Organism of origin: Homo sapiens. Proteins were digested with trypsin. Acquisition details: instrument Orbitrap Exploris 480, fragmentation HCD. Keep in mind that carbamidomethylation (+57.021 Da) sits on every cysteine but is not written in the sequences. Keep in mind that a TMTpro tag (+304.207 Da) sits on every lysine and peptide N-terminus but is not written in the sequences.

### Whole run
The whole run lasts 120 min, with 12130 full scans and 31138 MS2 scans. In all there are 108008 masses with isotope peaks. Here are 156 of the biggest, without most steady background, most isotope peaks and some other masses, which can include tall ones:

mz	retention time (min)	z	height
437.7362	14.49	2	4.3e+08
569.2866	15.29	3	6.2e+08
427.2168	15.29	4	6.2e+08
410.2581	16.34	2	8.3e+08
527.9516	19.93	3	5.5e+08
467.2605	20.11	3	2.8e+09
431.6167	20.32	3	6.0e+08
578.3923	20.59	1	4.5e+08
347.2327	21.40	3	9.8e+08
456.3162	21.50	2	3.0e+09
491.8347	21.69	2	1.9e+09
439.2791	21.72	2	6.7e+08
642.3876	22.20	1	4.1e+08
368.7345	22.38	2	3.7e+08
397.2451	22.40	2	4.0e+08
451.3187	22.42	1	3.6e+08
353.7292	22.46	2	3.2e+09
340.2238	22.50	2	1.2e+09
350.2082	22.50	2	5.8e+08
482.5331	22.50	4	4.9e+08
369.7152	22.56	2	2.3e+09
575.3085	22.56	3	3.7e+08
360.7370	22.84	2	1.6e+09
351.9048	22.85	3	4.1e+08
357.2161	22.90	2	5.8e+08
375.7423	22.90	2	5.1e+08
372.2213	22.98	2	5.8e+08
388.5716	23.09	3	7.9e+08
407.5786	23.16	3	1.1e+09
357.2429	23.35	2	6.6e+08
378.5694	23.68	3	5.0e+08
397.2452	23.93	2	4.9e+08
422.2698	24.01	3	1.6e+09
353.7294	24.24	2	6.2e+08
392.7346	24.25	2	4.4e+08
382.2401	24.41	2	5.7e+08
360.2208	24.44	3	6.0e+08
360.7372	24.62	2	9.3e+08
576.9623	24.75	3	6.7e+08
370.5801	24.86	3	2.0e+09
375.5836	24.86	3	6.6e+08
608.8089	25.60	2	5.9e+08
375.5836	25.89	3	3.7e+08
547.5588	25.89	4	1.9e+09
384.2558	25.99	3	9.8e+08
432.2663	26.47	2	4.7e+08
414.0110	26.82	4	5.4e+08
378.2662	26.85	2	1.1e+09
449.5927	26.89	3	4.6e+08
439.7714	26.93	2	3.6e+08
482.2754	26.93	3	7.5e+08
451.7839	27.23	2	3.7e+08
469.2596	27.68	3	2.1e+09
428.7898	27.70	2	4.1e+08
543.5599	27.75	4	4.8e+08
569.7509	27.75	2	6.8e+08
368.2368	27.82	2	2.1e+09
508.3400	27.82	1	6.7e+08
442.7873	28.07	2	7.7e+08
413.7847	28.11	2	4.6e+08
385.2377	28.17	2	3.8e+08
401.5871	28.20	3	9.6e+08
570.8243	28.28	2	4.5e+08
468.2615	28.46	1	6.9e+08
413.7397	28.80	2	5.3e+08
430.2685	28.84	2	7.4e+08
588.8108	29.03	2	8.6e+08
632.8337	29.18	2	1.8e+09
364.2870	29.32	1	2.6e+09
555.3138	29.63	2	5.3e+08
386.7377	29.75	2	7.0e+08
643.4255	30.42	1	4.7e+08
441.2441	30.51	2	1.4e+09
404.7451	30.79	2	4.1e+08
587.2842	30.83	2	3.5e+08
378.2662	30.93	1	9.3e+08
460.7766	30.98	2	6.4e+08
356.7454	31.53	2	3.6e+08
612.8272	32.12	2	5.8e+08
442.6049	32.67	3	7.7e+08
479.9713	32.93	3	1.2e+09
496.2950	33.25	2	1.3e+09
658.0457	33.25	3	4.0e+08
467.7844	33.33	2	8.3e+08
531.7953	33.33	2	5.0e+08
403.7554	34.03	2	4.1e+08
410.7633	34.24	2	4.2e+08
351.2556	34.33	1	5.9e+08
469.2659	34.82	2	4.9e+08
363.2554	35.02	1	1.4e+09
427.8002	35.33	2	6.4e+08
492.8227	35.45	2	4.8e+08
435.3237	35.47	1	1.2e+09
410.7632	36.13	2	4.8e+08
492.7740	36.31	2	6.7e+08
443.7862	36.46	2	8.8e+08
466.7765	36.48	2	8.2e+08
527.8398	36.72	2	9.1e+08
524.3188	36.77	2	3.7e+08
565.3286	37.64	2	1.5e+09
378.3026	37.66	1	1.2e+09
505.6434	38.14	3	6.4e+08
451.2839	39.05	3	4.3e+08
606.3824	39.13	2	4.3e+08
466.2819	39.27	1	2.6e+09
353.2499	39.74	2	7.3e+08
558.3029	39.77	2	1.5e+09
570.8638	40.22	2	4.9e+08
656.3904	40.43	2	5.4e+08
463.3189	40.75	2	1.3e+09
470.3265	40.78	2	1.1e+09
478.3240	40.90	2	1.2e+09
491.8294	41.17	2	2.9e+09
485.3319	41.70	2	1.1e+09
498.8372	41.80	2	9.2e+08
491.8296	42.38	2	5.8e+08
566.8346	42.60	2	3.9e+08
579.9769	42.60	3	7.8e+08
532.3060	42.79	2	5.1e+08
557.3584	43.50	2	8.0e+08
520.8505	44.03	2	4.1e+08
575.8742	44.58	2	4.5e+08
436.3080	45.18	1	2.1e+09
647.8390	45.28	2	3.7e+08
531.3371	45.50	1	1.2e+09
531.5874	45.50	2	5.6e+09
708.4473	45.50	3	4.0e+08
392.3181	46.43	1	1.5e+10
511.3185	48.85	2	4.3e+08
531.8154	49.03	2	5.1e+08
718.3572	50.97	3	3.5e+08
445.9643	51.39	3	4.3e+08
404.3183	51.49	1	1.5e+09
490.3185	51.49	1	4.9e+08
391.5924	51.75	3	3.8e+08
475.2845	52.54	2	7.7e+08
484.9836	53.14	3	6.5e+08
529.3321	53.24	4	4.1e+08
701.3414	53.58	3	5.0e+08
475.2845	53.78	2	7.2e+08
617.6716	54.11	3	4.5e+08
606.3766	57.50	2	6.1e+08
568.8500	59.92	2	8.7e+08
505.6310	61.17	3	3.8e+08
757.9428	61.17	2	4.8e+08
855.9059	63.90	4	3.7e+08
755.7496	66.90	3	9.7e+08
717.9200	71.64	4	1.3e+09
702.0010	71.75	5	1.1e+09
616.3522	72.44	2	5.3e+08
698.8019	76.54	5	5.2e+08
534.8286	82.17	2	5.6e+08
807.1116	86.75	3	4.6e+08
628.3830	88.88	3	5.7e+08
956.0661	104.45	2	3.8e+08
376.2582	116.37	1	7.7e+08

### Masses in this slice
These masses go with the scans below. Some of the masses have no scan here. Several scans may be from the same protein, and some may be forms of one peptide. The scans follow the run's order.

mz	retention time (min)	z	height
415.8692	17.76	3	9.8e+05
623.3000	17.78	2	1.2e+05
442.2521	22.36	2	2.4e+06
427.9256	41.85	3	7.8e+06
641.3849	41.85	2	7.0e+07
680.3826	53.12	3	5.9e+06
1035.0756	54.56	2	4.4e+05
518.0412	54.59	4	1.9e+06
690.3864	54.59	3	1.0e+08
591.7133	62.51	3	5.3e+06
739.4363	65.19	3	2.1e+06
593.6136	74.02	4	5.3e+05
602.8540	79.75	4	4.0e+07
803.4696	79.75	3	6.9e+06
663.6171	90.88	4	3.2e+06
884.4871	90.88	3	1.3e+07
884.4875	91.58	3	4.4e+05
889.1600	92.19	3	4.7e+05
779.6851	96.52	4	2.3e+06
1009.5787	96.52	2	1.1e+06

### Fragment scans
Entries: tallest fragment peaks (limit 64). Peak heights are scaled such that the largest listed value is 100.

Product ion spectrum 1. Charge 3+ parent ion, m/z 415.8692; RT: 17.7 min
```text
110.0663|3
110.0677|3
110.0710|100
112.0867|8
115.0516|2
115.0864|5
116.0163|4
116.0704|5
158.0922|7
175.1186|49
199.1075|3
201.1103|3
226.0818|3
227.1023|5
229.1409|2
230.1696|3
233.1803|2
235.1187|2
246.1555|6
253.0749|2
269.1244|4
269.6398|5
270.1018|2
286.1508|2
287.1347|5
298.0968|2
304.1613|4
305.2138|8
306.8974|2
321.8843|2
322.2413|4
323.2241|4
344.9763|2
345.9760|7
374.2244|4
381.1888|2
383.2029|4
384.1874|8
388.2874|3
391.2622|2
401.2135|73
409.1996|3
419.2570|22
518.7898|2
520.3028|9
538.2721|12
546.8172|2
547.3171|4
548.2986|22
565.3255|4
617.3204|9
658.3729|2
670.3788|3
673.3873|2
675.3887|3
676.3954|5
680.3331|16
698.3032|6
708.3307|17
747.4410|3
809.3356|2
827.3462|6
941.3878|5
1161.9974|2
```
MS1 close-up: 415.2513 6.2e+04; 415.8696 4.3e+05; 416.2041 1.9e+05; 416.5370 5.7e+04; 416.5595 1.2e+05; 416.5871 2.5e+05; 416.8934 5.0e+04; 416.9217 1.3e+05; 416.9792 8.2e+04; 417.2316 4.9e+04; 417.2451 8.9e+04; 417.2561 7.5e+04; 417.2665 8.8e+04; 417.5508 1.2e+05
Ions assigned: 110.0710: imm H | 112.0867: imm R-NH3 | 158.0922: y1-NH3 | 175.1186: y1 | 199.1075: internal PE-CO | 201.1103: y3 2+ | 227.1023: internal PE | 235.1187: internal HP | 269.6398: y4 2+ | 270.1018: internal CH-CO | 286.1508: y2-H2O | 287.1347: y2-NH3 | 298.0968: internal CH | 304.1613: y2 | 305.2138: tag ion | 383.2029: y3-H2O | 384.1874: y3-NH3 | 391.2622: a1 | 401.2135: y3 | 419.2570: b1 | 520.3028: a2 | 538.2721: y4 | 548.2986: b2 | 680.3331: a3 | 698.3032: y5 | 708.3307: b3 | 809.3356: y6-H2O | 827.3462: y6
Best candidate: NECHPER
Match confidence: very strong
Protein: Vitamin K-dependent protein Z (PROZ, P22891)

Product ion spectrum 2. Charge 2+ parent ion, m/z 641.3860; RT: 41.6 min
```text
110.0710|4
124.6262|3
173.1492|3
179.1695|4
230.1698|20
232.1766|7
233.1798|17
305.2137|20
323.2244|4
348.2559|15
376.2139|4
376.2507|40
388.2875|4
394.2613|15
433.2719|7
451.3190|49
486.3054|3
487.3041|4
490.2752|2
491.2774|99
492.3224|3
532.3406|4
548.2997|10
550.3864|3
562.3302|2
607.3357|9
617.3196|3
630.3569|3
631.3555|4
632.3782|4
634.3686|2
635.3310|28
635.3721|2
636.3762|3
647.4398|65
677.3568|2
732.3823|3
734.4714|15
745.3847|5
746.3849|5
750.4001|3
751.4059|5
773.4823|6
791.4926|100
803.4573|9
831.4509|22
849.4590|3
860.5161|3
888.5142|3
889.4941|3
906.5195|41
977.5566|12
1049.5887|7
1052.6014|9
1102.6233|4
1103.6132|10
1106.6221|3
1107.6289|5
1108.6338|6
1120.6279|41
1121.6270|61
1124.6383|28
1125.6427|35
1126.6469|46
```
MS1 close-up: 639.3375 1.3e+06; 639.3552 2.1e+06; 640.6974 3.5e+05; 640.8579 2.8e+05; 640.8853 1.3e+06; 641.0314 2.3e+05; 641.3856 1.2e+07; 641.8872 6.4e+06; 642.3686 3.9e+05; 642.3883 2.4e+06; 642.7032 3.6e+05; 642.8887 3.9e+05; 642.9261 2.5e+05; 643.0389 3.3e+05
Ions assigned: 305.2137: tag ion | 348.2559: a1 | 376.2507: b1 | 451.3190: y1 | 491.2774: b2 | 548.2997: b3 | 550.3864: y2 | 607.3357: a4 | 617.3196: b4-H2O | 632.3782: parent-H2O 2+ | 635.3310: b4 | 647.4398: y3 | 732.3823: b5 | 734.4714: y4 | 773.4823: y5-H2O | 791.4926: y5 | 803.4573: a6 | 831.4509: b6 | 888.5142: y6-H2O | 889.4941: y6-NH3 | 906.5195: y6
Best candidate: ADGSPVK
Match confidence: very strong
Protein: Immunoglobulin lambda-1 light chain (P0DOX8) (or a close relative)

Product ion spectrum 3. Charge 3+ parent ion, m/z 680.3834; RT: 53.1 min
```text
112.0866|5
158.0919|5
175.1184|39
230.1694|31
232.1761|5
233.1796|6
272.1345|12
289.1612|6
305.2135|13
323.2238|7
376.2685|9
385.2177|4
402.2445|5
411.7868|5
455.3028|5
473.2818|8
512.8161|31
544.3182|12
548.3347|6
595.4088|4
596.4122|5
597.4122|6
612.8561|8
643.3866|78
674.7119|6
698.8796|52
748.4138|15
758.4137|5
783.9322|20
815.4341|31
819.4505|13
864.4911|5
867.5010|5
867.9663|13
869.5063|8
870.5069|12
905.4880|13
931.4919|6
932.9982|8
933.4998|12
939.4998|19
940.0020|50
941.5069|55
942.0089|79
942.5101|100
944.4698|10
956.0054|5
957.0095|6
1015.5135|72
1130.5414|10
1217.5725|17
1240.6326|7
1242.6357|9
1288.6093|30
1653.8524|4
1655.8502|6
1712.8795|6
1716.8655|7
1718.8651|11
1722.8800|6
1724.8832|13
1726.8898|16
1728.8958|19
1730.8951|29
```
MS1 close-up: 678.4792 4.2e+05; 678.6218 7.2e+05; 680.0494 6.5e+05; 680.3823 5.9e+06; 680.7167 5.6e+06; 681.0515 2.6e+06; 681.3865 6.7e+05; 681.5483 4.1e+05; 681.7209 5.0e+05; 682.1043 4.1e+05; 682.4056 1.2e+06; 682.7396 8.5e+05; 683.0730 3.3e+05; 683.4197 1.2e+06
Ions assigned: nothing assigned
Best candidate: unassigned

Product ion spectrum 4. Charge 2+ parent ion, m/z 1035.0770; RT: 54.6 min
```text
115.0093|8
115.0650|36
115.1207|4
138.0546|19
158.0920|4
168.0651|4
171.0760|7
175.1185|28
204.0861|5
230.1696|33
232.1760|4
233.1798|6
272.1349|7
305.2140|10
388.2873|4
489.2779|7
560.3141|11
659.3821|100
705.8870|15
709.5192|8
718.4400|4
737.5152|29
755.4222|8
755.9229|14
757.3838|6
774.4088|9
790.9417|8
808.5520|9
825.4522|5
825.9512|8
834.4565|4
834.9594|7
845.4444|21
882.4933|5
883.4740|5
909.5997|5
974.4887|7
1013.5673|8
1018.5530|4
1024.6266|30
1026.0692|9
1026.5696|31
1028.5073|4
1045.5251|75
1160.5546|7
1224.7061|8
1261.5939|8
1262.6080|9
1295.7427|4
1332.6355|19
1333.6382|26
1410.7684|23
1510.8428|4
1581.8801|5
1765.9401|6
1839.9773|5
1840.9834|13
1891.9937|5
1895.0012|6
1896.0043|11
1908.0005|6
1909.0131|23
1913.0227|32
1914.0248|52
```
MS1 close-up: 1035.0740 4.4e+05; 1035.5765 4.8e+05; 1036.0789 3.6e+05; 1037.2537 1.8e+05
Ions assigned: 158.0920: y1-NH3 | 175.1185: y1 | 272.1349: y2-NH3 | 305.2140: tag ion | 489.2779: y4 | 560.3141: y5 | 659.3821: y6 | 705.8870: b8 2+ | 709.5192: a1 | 737.5152: b1 | 755.4222: b9 2+ | 755.9229: b9 2+ isotope | 757.3838: y7-NH3 | 774.4088: y7 | 790.9417: b10 2+ | 808.5520: b2 | 825.4522: b11-H2O 2+ | 825.9512: b11-NH3 2+ | 834.4565: b11 2+ | 834.9594: b11 2+ isotope | 845.4444: y8 | 882.4933: b12-NH3 2+ | 909.5997: b3 | 974.4887: y9 | 1024.6266: b4 | 1026.0692: parent-H2O 2+ | 1026.5696: parent-NH3 2+ | 1028.5073: y10-NH3 | 1045.5251: y10 | 1160.5546: y11 | 1224.7061: b6 | 1261.5939: y12 | 1262.6080: y12 isotope | 1295.7427: b7 | 1332.6355: y13 | 1333.6382: y13 isotope | 1410.7684: b8
Best candidate: KATDAEADVASLNR
Match confidence: very strong
Protein: Tropomyosin beta chain (TPM2, P07951) (or a close relative)

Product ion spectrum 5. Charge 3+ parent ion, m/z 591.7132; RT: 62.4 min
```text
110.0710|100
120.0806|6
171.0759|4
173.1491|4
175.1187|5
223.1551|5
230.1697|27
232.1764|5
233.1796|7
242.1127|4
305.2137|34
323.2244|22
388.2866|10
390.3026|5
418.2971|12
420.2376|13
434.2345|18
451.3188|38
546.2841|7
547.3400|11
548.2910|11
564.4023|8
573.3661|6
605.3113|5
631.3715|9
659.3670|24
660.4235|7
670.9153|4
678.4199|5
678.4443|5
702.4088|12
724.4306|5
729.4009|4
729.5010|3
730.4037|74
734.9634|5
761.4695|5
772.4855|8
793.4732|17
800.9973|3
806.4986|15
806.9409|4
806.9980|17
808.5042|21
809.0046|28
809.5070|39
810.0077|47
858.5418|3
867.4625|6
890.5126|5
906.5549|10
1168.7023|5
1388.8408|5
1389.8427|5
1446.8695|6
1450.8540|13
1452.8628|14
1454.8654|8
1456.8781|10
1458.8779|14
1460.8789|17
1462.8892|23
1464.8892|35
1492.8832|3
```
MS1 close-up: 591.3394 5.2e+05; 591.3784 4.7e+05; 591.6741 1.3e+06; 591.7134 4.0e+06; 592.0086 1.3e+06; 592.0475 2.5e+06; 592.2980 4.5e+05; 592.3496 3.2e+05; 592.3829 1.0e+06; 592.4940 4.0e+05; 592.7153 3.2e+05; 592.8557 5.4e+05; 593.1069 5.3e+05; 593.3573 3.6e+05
Ions assigned: 305.2137: tag ion | 390.3026: a1 | 418.2971: b1 | 451.3188: y1 | 547.3400: b2 | 660.4235: b3 | 678.4199: y6 2+ | 761.4695: b4 | 890.5126: b5
Best candidate: LELTEKK
Match confidence: strong
Protein: a variant or close relative of Tropomyosin beta chain (TPM2, P07951)

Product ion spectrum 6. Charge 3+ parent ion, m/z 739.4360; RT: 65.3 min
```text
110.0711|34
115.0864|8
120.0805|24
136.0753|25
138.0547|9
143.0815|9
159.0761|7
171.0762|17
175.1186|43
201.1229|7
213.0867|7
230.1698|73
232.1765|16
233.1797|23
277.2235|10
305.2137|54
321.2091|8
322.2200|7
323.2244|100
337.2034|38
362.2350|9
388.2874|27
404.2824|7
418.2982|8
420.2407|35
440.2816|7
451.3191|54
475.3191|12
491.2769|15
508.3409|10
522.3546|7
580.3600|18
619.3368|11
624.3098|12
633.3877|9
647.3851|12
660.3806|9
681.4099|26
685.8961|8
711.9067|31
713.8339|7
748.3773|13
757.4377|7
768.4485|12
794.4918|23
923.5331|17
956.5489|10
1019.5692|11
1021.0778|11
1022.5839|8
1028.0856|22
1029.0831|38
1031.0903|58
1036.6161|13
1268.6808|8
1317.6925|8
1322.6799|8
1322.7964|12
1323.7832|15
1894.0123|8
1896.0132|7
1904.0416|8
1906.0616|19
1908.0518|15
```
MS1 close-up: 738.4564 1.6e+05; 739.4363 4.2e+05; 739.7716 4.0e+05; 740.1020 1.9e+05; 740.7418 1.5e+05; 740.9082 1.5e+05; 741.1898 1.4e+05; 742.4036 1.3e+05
Ions assigned: 305.2137: tag ion | 420.2407: b1 | 451.3191: y1 | 491.2769: b2 | 580.3600: y2 | 619.3368: b3 | 647.3851: b6 2+ | 681.4099: y3 | 711.9067: b7 2+ | 748.3773: b4 | 768.4485: b8 2+ | 794.4918: y4 | 923.5331: y5 | 1036.6161: y6
Best candidate: DAQEKLELTEK
Match confidence: very strong
Protein: a variant or close relative of Tropomyosin beta chain (TPM2, P07951)

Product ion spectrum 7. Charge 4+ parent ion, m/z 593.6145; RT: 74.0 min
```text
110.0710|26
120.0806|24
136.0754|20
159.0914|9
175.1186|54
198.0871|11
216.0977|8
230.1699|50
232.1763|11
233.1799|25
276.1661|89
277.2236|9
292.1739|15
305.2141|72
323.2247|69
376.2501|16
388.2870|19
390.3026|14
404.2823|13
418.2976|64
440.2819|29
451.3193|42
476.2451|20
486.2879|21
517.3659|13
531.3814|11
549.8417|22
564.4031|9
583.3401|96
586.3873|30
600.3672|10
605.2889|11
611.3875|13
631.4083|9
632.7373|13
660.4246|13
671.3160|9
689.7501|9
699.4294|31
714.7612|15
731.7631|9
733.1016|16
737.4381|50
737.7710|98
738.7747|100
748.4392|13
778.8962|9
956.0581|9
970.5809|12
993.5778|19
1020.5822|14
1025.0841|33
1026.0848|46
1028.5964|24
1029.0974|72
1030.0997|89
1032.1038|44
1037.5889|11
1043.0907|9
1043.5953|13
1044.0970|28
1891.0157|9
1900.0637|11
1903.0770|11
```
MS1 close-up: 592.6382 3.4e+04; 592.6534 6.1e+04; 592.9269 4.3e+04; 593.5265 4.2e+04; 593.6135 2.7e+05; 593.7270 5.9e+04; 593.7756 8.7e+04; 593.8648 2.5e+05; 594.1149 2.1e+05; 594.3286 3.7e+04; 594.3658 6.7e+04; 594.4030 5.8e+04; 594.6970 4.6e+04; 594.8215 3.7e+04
Ions assigned: 175.1186: y1 | 276.1661: y2 | 305.2141: tag ion | 390.3026: a1 | 418.2976: b1 | 476.2451: y4 | 531.3814: b2 | 605.2889: y5 | 611.3875: b5 2+ | 632.7373: b8 3+ | 660.4246: b3 | 699.4294: b10 3+ | 1037.5889: y6
Best candidate: LLEEKLKEAETR
Match confidence: very strong
Protein: Tropomyosin beta chain (TPM2, P07951)

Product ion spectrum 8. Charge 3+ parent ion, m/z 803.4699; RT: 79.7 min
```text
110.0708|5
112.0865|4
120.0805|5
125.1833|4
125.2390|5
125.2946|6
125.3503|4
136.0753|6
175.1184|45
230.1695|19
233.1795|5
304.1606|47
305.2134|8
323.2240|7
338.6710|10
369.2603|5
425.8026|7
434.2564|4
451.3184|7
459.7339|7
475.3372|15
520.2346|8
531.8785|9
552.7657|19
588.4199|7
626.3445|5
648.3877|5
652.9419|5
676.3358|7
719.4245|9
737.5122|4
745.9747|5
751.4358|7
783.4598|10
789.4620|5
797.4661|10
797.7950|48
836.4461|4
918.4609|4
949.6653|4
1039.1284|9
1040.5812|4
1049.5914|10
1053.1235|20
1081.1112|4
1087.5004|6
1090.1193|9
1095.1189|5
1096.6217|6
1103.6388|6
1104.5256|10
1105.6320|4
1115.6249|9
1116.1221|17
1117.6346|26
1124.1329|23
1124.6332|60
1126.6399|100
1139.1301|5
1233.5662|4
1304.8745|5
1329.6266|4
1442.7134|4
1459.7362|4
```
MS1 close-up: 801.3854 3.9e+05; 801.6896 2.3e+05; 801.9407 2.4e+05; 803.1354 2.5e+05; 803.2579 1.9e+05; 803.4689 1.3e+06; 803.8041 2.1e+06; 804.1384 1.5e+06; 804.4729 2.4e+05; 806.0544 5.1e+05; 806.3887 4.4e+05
Ions assigned: 112.0865: imm R-NH3 | 175.1184: y1 | 304.1606: y2 | 305.2134: tag ion | 338.6710: y5 2+ | 369.2603: b1 2+ | 425.8026: b2 2+ | 459.7339: y7 2+ | 475.3372: b3 2+ | 520.2346: y4 | 531.8785: b4 2+ | 552.7657: y9 2+ | 588.4199: b5 2+ | 652.9419: b6 2+ | 676.3358: y5 | 737.5122: b1 | 745.9747: b8 2+ | 797.4661: parent-H2O 3+ | 797.7950: parent-NH3 3+ | 836.4461: y14 2+ | 918.4609: y7 | 949.6653: b3 | 1053.1235: b13 2+ | 1087.5004: y9-NH3 | 1104.5256: y9 | 1117.6346: b14 2+ | 1233.5662: y10 | 1304.8745: b6 | 1329.6266: y11-NH3 | 1442.7134: y12-NH3 | 1459.7362: y12
Best candidate: KLVILEGELERSEER
Match confidence: very strong
Protein: Tropomyosin beta chain (TPM2, P07951)

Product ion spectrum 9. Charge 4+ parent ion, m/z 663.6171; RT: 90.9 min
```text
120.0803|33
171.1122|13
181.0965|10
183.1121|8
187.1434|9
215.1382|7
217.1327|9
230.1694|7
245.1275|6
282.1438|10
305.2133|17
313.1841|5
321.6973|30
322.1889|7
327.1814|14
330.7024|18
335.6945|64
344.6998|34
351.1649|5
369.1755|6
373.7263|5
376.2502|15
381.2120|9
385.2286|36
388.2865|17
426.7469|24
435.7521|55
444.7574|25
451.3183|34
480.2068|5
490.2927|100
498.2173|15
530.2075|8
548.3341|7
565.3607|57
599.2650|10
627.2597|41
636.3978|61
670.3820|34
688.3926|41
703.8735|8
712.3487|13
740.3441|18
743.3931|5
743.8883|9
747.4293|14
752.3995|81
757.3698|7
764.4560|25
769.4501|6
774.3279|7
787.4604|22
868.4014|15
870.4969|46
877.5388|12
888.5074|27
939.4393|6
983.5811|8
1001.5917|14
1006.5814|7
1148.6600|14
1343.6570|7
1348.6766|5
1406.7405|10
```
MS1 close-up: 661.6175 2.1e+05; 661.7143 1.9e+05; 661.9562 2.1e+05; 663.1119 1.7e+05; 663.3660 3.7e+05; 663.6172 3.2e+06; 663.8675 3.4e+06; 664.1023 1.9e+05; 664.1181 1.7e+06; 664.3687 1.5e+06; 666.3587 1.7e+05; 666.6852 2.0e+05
Ions assigned: 120.0803: imm F | 187.1434: internal TL-CO | 215.1382: internal TL | 217.1327: internal FP-CO | 245.1275: internal FP | 282.1438: internal PPS | 305.2133: tag ion | 313.1841: internal LQA | 369.1755: internal PPSS | 376.2502: b1 | 451.3183: y1 | 490.2927: b2 | 498.2173: internal PPSSE | 530.2075: internal PSSEE | 548.3341: y2-NH3 | 565.3607: y2 | 627.2597: internal PPSSEE | 636.3978: y3 | 670.3820: b4-H2O | 688.3926: b4 | 703.8735: y10 2+ | 743.3931: y11-H2O 2+ | 743.8883: y11-NH3 2+ | 747.4293: y4-NH3 | 752.3995: y11 2+ | 764.4560: y4 | 769.4501: b5-H2O | 787.4604: b5 | 870.4969: b6-H2O | 877.5388: y5 | 888.5074: b6 | 983.5811: b7-H2O | 1001.5917: b7 | 1006.5814: y6 | 1148.6600: b8 | 1406.7405: y10
Best candidate: ANPTVTLFPPSSEELQANK
Match confidence: very strong
Protein: Immunoglobulin lambda-1 light chain (P0DOX8) (or a close relative)

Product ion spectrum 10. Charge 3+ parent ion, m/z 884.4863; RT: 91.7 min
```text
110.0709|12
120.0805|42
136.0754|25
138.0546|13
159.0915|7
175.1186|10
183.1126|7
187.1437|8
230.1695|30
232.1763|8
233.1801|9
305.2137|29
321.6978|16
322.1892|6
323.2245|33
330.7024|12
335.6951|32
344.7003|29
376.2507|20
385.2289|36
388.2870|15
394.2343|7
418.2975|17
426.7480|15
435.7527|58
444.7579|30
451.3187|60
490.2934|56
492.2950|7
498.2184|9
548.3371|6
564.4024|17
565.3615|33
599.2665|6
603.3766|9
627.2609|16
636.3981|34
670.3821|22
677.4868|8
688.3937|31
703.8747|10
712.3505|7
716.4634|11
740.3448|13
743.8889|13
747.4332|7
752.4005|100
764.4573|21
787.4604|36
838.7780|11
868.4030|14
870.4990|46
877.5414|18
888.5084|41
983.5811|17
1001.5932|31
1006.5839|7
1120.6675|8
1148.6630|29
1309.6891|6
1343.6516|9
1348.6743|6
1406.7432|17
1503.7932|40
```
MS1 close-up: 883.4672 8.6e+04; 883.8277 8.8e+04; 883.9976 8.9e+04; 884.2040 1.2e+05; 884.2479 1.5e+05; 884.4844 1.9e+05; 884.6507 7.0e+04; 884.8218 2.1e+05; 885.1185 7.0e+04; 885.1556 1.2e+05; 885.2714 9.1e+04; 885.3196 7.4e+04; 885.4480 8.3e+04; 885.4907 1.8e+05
Same neutral mass as scan 9, at another charge. Recurring here: scan 9's y2, y3, y4, y5, y6, y10, y10 2+ and y11 2+.
Ions assigned: 120.0805: imm F | 305.2137: tag ion | 376.2507: b1 | 451.3187: y1 | 490.2934: b2 | 498.2184: internal PPSSE | 548.3371: y2-NH3 | 565.3615: y2 | 627.2609: internal PPSSEE | 636.3981: y3 | 670.3821: b4-H2O | 688.3937: b4 | 703.8747: y10 2+ | 743.8889: y11-NH3 2+ | 747.4332: y4-NH3 | 752.4005: y11 2+ | 764.4573: y4 | 787.4604: b5 | 870.4990: b6-H2O | 877.5414: y5 | 888.5084: b6 | 983.5811: b7-H2O | 1001.5932: b7 | 1006.5839: y6 | 1120.6675: a8 | 1148.6630: b8 | 1309.6891: y9 | 1406.7432: y10 | 1503.7932: y11
Best candidate: ANPTVTLFPPSSEELQANK
Match confidence: very strong
Protein: Immunoglobulin lambda-1 light chain (P0DOX8) (or a close relative)

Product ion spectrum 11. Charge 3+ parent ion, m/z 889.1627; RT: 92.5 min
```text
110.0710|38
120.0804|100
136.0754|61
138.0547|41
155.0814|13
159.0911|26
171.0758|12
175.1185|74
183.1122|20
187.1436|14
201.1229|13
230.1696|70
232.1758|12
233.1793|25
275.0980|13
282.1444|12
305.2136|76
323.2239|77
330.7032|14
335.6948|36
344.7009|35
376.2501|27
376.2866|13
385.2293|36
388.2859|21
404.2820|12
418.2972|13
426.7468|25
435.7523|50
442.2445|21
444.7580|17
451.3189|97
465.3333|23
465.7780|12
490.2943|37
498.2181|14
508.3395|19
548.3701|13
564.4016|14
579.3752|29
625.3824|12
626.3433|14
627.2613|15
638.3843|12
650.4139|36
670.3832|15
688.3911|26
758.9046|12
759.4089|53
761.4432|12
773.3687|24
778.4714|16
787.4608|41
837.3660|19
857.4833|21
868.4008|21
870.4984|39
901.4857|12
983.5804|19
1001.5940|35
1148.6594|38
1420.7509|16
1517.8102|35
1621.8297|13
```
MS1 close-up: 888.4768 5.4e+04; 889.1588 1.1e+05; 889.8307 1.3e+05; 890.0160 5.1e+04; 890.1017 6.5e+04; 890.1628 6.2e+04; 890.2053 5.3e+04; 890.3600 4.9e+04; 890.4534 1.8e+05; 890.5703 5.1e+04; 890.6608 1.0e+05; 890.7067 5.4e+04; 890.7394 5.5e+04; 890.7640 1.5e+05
Ions assigned: nothing assigned
Best candidate: unidentified

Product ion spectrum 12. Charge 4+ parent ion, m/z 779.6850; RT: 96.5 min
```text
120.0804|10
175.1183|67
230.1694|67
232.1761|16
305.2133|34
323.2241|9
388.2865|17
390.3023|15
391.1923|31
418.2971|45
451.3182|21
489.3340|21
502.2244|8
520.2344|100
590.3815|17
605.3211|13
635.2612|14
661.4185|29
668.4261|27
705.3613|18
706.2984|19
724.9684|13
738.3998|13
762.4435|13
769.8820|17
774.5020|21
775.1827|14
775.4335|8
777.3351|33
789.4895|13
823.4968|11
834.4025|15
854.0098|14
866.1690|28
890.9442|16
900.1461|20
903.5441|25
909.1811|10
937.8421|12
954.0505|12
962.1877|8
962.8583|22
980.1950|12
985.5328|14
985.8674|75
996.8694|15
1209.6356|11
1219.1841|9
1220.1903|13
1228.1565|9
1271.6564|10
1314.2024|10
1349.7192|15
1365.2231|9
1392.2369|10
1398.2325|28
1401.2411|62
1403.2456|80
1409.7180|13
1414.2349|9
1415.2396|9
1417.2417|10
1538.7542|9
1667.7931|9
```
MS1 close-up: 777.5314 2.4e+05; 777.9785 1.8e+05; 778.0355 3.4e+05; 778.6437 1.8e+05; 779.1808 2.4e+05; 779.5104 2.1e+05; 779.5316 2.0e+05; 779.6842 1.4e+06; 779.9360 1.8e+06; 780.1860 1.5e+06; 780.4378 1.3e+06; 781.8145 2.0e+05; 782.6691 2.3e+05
Ions assigned: 175.1183: y1 | 305.2133: tag ion | 390.3023: a1 | 391.1923: y3 | 418.2971: b1 | 489.3340: b2 | 502.2244: y4-H2O | 520.2344: y4 | 590.3815: b3 | 605.3211: y8 2+ | 635.2612: y5 | 661.4185: b4 | 668.4261: b7 2+ | 705.3613: y10 2+ | 706.2984: y6 | 724.9684: b8 2+ | 738.3998: y14 3+ | 769.8820: y11 2+ | 774.5020: b5 | 775.1827: parent-H2O 4+ | 775.4335: parent-NH3 4+ | 777.3351: y7 | 789.4895: b9 2+ | 834.4025: y12 2+ | 854.0098: b10 2+ | 866.1690: b16 3+ | 890.9442: y13 2+ | 900.1461: y19 3+ | 903.5441: b6 | 909.1811: b17 3+ | 954.0505: b12 2+ | 1209.6356: y8 | 1228.1565: y16 2+ | 1314.2024: y18 2+ | 1349.7192: y19 2+ | 1409.7180: y10 | 1538.7542: y11 | 1667.7931: y12
Best candidate: LATALQ(deam)KLEEAEKAADESER
Match confidence: very strong
Protein: Tropomyosin beta chain (TPM2, P07951) (or a close relative)

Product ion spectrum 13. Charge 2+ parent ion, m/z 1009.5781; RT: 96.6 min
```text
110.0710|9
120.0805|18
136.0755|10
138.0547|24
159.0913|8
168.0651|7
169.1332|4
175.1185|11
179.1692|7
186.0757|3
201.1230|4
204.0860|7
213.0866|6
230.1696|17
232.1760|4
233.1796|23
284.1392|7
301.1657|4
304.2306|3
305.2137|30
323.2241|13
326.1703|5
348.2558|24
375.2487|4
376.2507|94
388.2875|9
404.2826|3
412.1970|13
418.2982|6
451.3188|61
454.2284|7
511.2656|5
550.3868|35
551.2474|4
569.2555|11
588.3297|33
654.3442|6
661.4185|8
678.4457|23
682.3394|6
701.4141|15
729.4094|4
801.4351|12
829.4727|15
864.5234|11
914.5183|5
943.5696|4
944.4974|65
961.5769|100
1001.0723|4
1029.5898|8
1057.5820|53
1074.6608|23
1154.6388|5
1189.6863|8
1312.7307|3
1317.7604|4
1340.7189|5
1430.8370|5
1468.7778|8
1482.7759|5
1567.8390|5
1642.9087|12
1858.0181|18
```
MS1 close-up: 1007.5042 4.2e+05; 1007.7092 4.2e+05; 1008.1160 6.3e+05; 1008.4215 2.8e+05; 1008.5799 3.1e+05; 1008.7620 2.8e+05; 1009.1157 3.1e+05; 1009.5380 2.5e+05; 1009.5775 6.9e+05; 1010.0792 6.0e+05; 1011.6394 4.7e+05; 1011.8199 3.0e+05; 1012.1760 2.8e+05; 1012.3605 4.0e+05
Ions assigned: 159.0913: imm W | 213.0866: internal PD | 284.1392: internal PW | 305.2137: tag ion | 326.1703: internal PDL | 348.2558: a1 | 376.2507: b1 | 412.1970: internal PWQ | 451.3188: y1 | 454.2284: internal PDLQ | 511.2656: internal PWQV | 550.3868: y2 | 569.2555: internal PDLQD | 588.3297: b3 | 661.4185: y3-NH3 | 678.4457: y3 | 682.3394: internal PDLQDL | 701.4141: b4 | 829.4727: b5 | 864.5234: y4 | 944.4974: b6 | 961.5769: y5 | 1001.0723: parent-NH3 2+ | 1029.5898: a7 | 1057.5820: b7 | 1074.6608: y6 | 1154.6388: b8 | 1189.6863: y7 | 1340.7189: b9 | 1430.8370: y9 | 1468.7778: b10 | 1567.8390: b11 | 1642.9087: y11
Best candidate: APDLQDLPWQVK
Match confidence: very strong
Protein: Vitamin K-dependent protein Z (PROZ, P22891)

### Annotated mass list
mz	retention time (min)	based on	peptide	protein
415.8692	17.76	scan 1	NECHPER	PROZ
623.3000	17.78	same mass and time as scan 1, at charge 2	NECHPER	PROZ
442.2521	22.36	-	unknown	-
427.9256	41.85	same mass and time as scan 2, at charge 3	ADGSPVK	Immunoglobulin lambda-1 light chain (P0DOX8) (or a close relative)
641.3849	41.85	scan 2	ADGSPVK	Immunoglobulin lambda-1 light chain (P0DOX8) (or a close relative)
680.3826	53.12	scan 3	unknown	-
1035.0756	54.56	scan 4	KATDAEADVASLNR	TPM2 (or a close relative)
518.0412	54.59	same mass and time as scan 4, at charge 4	KATDAEADVASLNR	TPM2 (or a close relative)
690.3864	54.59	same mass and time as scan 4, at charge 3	KATDAEADVASLNR	TPM2 (or a close relative)
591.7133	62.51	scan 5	LELTEKK	a variant or close relative of TPM2
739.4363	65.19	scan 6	DAQEKLELTEK	a variant or close relative of TPM2
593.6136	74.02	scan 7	LLEEKLKEAETR	TPM2
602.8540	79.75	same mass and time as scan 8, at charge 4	KLVILEGELERSEER	TPM2
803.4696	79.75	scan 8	KLVILEGELERSEER	TPM2
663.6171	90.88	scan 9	ANPTVTLFPPSSEELQANK	Immunoglobulin lambda-1 light chain (P0DOX8) (or a close relative)
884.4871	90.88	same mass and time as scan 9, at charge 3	ANPTVTLFPPSSEELQANK	Immunoglobulin lambda-1 light chain (P0DOX8) (or a close relative)
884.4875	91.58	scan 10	ANPTVTLFPPSSEELQANK	Immunoglobulin lambda-1 light chain (P0DOX8) (or a close relative)
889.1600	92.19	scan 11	unknown	-
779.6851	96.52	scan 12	LATALQ(deam)KLEEAEKAADESER	TPM2 (or a close relative)
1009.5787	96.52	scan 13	APDLQDLPWQVK	PROZ

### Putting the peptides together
- Scans 1 and 13: 2 peptides of Vitamin K-dependent protein Z (PROZ, P22891). These scans cover residues 127-133 and 182-193 of its 400 residues.
- Scans 2, 9 and 10: 2 peptides of Immunoglobulin lambda-1 light chain (P0DOX8). These scans cover residues 115-133 and 154-160 of its 216 residues. Each could also come from a close relative.
- Scans 4, 5, 6, 7, 8 and 12: 6 peptides of Tropomyosin beta chain (TPM2, P07951) or of its close relatives.